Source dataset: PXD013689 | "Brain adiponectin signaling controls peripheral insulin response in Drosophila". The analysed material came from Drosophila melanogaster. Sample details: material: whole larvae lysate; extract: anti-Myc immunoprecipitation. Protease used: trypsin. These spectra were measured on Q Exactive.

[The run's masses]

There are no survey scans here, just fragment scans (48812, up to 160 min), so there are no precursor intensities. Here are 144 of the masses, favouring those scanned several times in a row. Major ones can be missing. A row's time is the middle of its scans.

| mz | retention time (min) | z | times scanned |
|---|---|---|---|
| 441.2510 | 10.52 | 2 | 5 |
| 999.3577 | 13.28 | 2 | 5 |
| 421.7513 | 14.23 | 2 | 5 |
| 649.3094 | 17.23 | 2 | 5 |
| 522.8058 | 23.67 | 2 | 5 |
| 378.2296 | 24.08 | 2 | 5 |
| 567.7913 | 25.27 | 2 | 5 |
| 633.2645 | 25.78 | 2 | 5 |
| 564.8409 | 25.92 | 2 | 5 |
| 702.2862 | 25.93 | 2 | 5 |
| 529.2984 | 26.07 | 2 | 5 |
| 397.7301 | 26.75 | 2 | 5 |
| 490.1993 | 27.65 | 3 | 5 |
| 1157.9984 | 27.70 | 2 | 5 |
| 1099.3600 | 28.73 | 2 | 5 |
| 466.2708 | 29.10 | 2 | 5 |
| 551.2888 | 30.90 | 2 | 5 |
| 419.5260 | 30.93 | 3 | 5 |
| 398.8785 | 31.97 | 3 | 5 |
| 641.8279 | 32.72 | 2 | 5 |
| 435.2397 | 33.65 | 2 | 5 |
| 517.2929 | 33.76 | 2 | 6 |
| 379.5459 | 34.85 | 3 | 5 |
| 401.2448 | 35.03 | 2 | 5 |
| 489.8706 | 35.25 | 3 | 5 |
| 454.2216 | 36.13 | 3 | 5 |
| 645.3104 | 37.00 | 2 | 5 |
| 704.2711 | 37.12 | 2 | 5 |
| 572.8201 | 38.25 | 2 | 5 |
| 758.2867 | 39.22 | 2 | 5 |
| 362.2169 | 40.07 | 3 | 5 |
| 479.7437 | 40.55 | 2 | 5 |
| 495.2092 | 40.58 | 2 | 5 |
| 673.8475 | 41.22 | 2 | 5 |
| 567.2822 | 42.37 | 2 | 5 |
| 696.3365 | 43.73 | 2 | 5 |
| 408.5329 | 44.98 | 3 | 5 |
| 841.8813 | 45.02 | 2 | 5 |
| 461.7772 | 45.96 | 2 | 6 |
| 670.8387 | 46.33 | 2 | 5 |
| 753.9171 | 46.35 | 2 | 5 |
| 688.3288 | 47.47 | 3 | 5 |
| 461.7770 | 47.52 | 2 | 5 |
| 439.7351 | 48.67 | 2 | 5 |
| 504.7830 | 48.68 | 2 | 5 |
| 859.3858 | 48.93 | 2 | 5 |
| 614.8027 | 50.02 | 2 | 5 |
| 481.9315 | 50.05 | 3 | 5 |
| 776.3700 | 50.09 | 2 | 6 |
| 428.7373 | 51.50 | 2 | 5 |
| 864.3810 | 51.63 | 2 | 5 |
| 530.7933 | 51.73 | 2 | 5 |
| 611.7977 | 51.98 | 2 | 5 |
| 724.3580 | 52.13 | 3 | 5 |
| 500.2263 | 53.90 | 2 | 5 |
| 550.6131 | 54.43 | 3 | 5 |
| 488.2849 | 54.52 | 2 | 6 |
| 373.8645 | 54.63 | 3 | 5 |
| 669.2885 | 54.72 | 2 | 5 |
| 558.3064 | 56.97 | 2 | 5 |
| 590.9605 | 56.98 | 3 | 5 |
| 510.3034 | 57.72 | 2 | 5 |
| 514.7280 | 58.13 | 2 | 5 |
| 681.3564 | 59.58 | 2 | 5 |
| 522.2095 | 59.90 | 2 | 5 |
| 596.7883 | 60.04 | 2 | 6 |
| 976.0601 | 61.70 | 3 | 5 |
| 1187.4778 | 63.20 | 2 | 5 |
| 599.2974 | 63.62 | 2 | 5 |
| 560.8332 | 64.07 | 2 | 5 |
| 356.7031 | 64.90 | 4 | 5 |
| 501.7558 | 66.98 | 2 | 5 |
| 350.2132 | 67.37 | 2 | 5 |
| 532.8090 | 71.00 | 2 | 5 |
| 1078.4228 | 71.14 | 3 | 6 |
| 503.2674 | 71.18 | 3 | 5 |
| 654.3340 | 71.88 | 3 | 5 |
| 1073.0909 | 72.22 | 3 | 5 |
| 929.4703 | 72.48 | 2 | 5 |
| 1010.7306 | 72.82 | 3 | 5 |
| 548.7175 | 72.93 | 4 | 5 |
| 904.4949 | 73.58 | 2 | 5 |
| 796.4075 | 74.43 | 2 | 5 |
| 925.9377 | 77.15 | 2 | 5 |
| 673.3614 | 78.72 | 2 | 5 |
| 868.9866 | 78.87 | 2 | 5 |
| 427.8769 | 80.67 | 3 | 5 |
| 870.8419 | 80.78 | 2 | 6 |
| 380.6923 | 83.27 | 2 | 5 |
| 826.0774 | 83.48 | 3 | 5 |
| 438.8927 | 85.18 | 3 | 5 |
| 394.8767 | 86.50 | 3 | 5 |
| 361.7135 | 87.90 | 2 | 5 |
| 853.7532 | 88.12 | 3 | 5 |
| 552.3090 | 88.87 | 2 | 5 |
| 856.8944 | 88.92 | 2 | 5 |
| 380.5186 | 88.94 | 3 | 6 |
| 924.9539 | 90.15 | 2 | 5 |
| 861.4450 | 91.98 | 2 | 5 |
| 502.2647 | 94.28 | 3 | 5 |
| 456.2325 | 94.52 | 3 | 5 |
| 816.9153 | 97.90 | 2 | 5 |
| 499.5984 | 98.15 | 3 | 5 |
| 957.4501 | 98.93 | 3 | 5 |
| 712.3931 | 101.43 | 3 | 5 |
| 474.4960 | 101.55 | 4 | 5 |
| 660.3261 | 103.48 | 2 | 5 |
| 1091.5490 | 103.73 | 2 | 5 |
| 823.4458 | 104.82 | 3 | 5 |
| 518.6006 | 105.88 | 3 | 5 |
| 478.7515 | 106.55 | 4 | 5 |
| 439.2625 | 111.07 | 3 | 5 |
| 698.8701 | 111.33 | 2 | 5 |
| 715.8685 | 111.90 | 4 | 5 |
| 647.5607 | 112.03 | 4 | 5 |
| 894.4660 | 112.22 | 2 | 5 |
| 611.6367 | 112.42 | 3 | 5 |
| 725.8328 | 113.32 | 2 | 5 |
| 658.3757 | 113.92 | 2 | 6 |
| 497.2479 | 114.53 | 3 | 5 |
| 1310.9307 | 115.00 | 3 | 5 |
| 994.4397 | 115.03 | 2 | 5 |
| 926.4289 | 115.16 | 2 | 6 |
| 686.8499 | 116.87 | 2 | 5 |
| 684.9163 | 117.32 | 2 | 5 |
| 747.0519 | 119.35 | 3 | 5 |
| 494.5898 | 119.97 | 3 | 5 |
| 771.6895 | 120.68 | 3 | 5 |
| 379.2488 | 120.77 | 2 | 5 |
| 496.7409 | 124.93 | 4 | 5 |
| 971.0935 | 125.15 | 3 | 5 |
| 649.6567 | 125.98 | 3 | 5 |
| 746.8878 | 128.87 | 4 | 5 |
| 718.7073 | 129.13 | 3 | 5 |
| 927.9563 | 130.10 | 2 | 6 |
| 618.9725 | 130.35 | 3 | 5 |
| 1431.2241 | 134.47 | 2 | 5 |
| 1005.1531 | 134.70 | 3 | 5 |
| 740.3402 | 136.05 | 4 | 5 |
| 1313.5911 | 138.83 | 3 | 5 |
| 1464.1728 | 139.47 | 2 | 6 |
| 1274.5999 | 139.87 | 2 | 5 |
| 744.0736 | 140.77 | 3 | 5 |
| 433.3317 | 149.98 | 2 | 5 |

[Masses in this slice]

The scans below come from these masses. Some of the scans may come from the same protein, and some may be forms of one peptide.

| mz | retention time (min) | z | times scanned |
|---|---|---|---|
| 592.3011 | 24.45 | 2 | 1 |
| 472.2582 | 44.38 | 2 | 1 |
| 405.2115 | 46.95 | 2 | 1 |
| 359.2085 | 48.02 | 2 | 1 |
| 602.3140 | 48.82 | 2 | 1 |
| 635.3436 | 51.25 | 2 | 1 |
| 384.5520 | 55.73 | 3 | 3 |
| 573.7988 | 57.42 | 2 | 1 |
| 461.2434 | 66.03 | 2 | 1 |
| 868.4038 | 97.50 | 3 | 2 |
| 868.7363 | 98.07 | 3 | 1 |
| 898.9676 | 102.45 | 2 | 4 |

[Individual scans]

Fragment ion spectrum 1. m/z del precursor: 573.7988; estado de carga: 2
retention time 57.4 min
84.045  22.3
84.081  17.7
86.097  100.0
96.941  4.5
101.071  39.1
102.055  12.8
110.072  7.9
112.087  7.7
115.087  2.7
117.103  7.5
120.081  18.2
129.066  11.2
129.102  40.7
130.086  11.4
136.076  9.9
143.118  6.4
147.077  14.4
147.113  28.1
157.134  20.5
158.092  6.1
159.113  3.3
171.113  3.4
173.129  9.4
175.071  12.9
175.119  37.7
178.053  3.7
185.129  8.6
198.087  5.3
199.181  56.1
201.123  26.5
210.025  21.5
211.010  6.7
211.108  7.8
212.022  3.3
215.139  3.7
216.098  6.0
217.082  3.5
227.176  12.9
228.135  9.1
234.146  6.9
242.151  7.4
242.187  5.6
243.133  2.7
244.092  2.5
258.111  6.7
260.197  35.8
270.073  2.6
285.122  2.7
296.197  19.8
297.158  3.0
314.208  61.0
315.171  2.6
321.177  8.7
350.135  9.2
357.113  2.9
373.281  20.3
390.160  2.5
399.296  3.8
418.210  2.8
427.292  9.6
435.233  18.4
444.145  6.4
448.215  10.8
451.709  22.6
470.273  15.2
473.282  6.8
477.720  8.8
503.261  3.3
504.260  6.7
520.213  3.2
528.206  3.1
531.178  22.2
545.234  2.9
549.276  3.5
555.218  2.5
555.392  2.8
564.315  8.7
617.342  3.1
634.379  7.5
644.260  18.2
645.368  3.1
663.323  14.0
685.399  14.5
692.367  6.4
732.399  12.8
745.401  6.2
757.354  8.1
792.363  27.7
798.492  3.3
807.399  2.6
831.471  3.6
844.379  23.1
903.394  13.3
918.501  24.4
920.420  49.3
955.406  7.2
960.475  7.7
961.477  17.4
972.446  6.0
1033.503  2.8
Leading candidate: LIQENNPYR (99%)
Peak identities: imm. E-H2O 84.05; imm. L/I 86.10; imm. Q 101.07; imm. E 102.06; imm. R-NH3 112.09; imm. Y 136.08; y1-NH3 158.09; y1 175.12; a2 199.18; b2 227.18; y3-NH3 418.21; y3 435.23; y7-H2O^2+ 451.71; y4 549.28; y5 663.32; y6 792.36; y7-NH3 903.39; y7 920.42; y8 1033.50

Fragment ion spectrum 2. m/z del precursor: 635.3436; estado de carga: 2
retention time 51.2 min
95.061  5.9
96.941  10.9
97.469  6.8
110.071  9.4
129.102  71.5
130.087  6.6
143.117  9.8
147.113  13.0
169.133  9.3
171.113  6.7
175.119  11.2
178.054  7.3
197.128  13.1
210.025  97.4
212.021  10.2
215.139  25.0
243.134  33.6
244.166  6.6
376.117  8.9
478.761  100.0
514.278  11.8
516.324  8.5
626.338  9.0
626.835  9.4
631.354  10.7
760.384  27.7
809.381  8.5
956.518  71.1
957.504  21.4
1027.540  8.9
Leading candidate: ELAPVEDKVNR (99%)
Peak identities: int PV-CO 169.13; y1 175.12; int PV 197.13; a2 215.14; b2 243.13; y8^2+ 478.76; y9^2+ 514.28; y4 516.32; prec-H2O^2+ 626.34; prec-NH3^2+ 626.84; y5 631.35; y6 760.38; y8 956.52; y9 1027.54

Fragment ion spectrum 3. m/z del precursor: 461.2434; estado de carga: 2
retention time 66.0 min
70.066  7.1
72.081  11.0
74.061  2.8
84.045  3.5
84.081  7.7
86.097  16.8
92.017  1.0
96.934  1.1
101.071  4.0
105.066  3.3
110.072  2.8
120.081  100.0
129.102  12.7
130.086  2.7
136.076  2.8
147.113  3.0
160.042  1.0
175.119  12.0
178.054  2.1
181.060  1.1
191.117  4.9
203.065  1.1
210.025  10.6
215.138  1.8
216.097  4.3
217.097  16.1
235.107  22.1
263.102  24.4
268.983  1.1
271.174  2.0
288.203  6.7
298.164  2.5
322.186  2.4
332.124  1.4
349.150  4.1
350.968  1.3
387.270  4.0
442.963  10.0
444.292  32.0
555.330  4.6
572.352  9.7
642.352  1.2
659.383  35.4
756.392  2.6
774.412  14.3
Leading candidate: FDSQGVLR (99%)
Peak identities: imm. V 72.08; imm. Q-NH3 84.05; imm. L/I 86.10; imm. Q 101.07; imm. F 120.08; y1 175.12; int DS 203.07; int SQ 216.10; a2 235.11; b2 263.10; y2-NH3 271.17; y2 288.20; b3-H2O 332.12; y3 387.27; y4 444.29; y5-NH3 555.33; y5 572.35; y6-NH3 642.35; y6 659.38; y7-H2O 756.39; y7 774.41

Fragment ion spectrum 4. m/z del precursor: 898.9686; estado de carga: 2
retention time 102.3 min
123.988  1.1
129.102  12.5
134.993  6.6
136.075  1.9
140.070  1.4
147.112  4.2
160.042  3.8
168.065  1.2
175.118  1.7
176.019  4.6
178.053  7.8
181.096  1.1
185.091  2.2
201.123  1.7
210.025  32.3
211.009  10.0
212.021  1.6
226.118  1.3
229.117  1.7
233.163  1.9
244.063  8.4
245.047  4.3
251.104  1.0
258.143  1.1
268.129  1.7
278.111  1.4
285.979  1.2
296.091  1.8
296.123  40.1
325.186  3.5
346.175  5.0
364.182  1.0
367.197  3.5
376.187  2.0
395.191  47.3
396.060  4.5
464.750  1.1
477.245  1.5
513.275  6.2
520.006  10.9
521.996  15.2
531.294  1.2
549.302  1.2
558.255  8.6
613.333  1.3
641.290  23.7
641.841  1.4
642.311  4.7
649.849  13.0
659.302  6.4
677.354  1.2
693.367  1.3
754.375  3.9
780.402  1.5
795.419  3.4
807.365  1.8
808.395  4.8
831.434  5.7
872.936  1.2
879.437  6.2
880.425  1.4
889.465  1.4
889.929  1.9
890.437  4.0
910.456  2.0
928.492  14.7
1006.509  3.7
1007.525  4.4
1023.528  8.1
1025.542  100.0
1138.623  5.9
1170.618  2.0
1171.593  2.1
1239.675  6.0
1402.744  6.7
Leading candidate: not identified

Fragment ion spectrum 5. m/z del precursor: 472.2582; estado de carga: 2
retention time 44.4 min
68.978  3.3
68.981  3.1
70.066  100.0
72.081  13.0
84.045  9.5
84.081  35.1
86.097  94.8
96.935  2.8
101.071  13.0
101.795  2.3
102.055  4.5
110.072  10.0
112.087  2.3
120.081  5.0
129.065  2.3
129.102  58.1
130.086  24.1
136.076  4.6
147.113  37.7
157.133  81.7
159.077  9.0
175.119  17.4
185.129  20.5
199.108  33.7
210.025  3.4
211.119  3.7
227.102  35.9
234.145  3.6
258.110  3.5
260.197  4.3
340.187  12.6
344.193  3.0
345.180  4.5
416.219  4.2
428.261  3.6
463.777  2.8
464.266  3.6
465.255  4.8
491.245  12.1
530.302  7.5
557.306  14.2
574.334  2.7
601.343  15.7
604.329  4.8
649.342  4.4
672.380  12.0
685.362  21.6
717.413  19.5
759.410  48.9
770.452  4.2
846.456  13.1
Leading candidate: PELIEQSK (99%)
Peak identities: imm. P 70.07; imm. E-H2O 84.05; imm. K-NH3 84.08; imm. L/I 86.10; imm. Q 101.07; imm. E 102.06; y1-H2O 129.10; y1-NH3 130.09; y1 147.11; a2 199.11; b2 227.10; y2 234.15; int EQ 258.11; b3 340.19; y3-H2O 344.19; y3-NH3 345.18; y4 491.25; y5 604.33; y6 717.41; y7 846.46

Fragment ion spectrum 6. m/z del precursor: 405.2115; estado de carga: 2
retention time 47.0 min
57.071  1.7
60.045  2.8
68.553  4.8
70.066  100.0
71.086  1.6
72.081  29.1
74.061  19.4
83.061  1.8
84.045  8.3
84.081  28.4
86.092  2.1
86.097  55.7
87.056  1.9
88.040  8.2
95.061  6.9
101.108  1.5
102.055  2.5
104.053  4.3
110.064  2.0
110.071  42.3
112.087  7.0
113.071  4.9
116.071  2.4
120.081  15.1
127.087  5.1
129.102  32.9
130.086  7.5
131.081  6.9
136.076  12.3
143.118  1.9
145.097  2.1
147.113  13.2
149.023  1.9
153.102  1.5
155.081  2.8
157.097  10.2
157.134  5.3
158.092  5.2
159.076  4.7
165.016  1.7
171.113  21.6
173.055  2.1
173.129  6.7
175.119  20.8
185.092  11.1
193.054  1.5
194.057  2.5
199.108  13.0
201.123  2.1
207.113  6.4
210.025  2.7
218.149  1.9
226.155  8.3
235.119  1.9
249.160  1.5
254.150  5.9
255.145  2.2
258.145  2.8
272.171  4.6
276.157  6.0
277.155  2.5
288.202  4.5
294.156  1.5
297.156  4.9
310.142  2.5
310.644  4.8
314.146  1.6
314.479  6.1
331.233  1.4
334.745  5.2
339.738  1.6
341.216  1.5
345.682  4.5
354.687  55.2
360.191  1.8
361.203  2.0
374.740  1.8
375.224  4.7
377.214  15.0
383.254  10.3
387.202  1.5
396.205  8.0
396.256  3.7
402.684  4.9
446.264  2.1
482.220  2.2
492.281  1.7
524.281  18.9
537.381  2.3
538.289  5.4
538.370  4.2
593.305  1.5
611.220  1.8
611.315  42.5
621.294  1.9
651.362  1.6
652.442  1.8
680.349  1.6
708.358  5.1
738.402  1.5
Leading candidate: TPSFTTR (99%)
Peak identities: imm. S 60.05; imm. P 70.07; a1 74.06; imm. R-NH3 112.09; imm. F 120.08; int PS-CO 157.10; y1-NH3 158.09; a2 171.11; y1 175.12; int PS 185.09; b2 199.11; a3 258.15; y5-H2O^2+ 297.16; y6-H2O^2+ 345.68; y6^2+ 354.69; y3-NH3 360.19; y3 377.21; prec-H2O^2+ 396.21; y4 524.28; y5-H2O 593.31; y5 611.32

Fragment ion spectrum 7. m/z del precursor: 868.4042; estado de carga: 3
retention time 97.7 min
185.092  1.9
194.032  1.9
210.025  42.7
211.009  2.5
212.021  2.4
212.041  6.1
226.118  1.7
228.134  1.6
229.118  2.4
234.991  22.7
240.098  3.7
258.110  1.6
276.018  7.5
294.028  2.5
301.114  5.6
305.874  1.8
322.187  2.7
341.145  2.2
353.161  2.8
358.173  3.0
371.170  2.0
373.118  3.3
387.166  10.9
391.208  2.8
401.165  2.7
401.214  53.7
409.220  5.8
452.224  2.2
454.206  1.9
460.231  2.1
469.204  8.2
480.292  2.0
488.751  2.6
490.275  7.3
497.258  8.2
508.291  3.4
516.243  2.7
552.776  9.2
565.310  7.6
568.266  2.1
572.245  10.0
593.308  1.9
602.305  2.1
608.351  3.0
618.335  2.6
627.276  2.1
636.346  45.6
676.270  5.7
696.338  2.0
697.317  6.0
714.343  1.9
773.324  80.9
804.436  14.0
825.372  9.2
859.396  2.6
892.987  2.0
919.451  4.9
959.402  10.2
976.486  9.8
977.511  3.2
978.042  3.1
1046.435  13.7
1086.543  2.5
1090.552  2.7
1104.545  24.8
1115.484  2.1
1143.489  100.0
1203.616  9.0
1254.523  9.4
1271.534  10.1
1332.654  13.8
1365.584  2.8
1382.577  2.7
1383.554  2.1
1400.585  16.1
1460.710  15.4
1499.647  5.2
Leading candidate: ALHSVGAPAN[Deamidated]GQVEQPSWPC[Carbamidomethyl]DPER (99%)
Peak identities: int PS 185.09; int QP 226.12; int QV 228.13; int VE 229.12; int EQ-H2O 240.10; int EQ 258.11; int N[Deamidated]GQ 301.11; b3 322.19; int PAN[Deamidated]G 341.15; int PSW-H2O 353.16; int PSW 371.17; int PC[Carbamidomethyl]D 373.12; y6^2+ 387.17; b4-H2O 391.21; y3 401.21; b4 409.22; b10^2+ 460.23; int PAN[Deamidated]GQ 469.20; a5 480.29; b11^2+ 488.75; b5-H2O 490.28; b5 508.29; y4 516.24; b12^2+ 552.78; b6 565.31; y9^2+ 572.25; b13-H2O^2+ 593.31; b13^2+ 602.31; a7 608.35; b7-H2O 618.34; y10-H2O^2+ 627.28; b7 636.35; y5 676.27; y6 773.32; b9 804.44; y7 959.40; b11 976.49; y8 1046.44; b12-H2O 1086.54; b12 1104.55; y9 1143.49; b13 1203.62; y10-NH3 1254.52; y10 1271.53; b14 1332.65; y11-H2O 1382.58; y11-NH3 1383.55; y11 1400.59; b15 1460.71; y12 1499.65

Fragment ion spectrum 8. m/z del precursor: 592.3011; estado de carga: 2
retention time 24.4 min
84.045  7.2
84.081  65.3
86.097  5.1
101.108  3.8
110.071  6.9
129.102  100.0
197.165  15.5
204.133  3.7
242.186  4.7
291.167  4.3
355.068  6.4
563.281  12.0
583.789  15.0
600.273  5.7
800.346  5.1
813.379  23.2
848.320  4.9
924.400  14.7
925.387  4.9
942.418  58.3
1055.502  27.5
Leading candidate: KIESYGSQSGK (99%)
Peak identities: imm. E-H2O 84.05; imm. K-NH3 84.08; imm. L/I 86.10; a1 101.11; y1-H2O 129.10; y2 204.13; b2 242.19; y3 291.17; y6 563.28; prec-NH3^2+ 583.79; y8 813.38; y9-H2O 924.40; y9-NH3 925.39; y9 942.42; y10 1055.50

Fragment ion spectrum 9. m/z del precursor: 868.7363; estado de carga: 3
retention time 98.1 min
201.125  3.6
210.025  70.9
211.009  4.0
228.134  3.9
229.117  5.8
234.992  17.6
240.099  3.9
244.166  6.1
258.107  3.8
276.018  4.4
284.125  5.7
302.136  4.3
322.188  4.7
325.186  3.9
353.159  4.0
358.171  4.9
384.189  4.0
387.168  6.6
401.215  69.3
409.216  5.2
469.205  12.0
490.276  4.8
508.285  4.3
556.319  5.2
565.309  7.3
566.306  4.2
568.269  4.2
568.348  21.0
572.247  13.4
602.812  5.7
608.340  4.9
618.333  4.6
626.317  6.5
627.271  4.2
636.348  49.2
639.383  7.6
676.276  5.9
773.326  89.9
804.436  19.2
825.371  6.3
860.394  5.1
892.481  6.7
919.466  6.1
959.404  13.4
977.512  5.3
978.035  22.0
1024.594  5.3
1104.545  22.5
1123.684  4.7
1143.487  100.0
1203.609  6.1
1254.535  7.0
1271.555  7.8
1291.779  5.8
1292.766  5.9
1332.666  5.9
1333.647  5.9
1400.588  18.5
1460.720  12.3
Leading candidate: ALHSVGAPAN[Deamidated]GQVEQPSWPC[Carbamidomethyl]DPER isolated at M+1 (90%)
Peak identities: int VE-CO 201.13; int QV 228.13; int VE 229.12; int EQ-H2O 240.10; int EQ 258.11; int PAN[Deamidated] 284.13; b3 322.19; int VGAP 325.19; y3-NH3 384.19; y6^2+ 387.17; y3 401.22; b4 409.22; int PAN[Deamidated]GQ 469.21; b5-H2O 490.28; b5 508.29; b6 565.31; int PAN[Deamidated]GQV 568.27; y9^2+ 572.25; b7-H2O 618.33; y10-H2O^2+ 627.27; b7 636.35; y5 676.28; y6 773.33; b9 804.44; b10 919.47; y7 959.40; b12 1104.55; y9 1143.49; b13 1203.61; y10-NH3 1254.54; y10 1271.56; b14 1332.67; y11 1400.59; b15 1460.72

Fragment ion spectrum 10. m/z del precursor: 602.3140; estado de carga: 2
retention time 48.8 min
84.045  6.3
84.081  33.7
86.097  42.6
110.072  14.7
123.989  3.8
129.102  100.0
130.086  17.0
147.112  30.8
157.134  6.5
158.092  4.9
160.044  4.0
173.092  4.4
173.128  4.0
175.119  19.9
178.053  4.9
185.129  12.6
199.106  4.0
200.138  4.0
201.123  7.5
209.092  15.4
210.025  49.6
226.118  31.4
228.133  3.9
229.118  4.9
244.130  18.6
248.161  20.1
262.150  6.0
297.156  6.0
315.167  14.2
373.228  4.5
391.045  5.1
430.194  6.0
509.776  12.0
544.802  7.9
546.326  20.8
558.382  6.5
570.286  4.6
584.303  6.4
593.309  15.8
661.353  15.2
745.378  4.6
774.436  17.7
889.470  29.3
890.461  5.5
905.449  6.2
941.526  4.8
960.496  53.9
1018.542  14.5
Leading candidate: DKADLDGQLTK (99%)
Peak identities: imm. Q-NH3 84.05; imm. K-NH3 84.08; imm. L/I 86.10; y1-H2O 129.10; y1-NH3 130.09; y1 147.11; int KA 200.14; int DL-CO 201.12; b2-H2O 226.12; int DL 229.12; b2 244.13; y2 248.16; b3-H2O 297.16; b3 315.17; b4 430.19; y10^2+ 544.80; y5 546.33; prec-H2O^2+ 593.31; y6 661.35; y7 774.44; y8 889.47; y9 960.50

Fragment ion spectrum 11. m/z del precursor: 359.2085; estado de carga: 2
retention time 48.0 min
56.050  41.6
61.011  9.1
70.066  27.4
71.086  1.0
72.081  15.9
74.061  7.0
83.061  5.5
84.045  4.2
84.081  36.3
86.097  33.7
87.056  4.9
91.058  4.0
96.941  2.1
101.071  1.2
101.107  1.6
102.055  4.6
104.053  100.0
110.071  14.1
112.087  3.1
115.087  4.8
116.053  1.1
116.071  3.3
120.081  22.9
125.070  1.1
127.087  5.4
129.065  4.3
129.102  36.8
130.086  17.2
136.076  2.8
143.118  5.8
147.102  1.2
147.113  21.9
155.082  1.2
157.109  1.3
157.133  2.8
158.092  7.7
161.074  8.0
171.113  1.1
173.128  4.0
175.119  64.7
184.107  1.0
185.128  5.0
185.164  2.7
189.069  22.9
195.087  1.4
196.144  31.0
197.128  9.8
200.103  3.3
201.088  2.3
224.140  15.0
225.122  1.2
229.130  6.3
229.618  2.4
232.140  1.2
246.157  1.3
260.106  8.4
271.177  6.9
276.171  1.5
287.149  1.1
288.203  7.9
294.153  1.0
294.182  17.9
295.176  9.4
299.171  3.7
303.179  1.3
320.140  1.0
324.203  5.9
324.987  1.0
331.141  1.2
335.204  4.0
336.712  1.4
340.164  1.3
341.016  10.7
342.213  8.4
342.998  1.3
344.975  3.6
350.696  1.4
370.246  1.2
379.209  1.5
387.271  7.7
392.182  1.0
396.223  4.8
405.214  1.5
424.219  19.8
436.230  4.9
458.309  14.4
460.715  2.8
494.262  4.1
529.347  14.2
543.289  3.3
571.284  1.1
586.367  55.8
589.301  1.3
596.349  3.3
Leading candidate: MGAAVLR (99%)
Peak identities: imm. V 72.08; imm. L/I 86.10; int GA-CO 101.07; imm. M 104.05; imm. R-NH3 112.09; int GA 129.07; int AV-CO 143.12; y1-H2O 157.11; y1-NH3 158.09; a2 161.07; int AV 171.11; y1 175.12; b2 189.07; int GAA 200.10; b3 260.11; y2-NH3 271.18; y2 288.20; int GAAV 299.17; b4 331.14; prec-NH3^2+ 350.70; y3-NH3 370.25; y3 387.27; y4 458.31; y5 529.35; y6 586.37

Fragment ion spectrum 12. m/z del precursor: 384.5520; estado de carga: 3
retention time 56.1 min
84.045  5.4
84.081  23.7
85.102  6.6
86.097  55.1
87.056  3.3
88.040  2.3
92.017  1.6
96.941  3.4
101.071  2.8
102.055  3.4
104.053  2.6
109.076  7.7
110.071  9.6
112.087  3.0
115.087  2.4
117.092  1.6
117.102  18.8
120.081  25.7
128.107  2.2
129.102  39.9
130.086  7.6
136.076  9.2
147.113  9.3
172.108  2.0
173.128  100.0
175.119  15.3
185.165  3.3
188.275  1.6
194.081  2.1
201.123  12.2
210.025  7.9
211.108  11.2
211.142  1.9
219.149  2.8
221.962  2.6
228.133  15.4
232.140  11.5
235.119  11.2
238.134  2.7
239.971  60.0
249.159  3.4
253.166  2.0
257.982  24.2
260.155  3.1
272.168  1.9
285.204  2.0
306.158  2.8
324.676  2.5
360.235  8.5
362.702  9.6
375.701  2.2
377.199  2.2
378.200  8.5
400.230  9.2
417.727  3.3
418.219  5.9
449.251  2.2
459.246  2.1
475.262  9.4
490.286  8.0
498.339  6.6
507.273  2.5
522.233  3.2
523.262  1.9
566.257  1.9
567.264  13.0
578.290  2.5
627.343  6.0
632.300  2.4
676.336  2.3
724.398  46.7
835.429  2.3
Leading candidate: SIVQPHLTEK (99%)
Peak identities: imm. E-H2O 84.05; imm. K-NH3 84.08; imm. L/I 86.10; imm. Q 101.07; imm. E 102.06; imm. H 110.07; y1-H2O 129.10; y1-NH3 130.09; y1 147.11; a2 173.13; b2 201.12; y6^2+ 362.70; y3 377.20; y7-H2O^2+ 417.73; y7-NH3^2+ 418.22; int PHLT 449.25; y4 490.29; int PHLTE 578.29; y5 627.34; y6 724.40; y7-NH3 835.43
Probably mixed in: RKDFEDKGR [z=3] - y1 175.12; y2 232.14; b2 285.20; y3 360.24; b3 400.23; y4 475.26; b5 676.34

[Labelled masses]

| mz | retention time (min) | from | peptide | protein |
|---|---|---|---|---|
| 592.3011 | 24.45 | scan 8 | KIESYGSQSGK | Cyp1 |
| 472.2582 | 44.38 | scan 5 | PELIEQSK | Pepck1 |
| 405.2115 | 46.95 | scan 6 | TPSFTTR | kst |
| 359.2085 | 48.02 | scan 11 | MGAAVLR | Pepck1 |
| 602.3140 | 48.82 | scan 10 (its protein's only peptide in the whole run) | DKADLDGQLTK | Trx2 (rests on one peptide) |
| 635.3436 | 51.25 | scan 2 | ELAPVEDKVNR | kst |
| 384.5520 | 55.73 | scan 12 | SIVQPHLTEK | sigmar |
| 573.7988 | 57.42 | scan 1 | LIQENNPYR | kst |
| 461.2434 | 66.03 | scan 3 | FDSQGVLR | Pepck1 |
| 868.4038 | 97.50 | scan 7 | ALHSVGAPAN[Deamidated]GQVEQPSWPC[Carbamidomethyl]DPER | Pepck1 |
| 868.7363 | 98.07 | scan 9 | ALHSVGAPAN[Deamidated]GQVEQPSWPC[Carbamidomethyl]DPER isolated at M+1 | Pepck1 |
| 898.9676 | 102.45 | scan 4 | unknown | - |

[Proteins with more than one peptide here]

- Scans 1, 2 and 6: 3 peptides of Karst, isoform E (kst, A8JNJ6). These scans cover residues 1179-1189, 3318-3326 and 3773-3779 of its 4337 residues.
- Scans 3, 5, 7, 9 and 11: 4 peptides of Phosphoenolpyruvate carboxykinase [GTP] (Pepck1, P20007). These scans cover residues 2-9, 202-208, 219-242 and 343-350 of its 647 residues.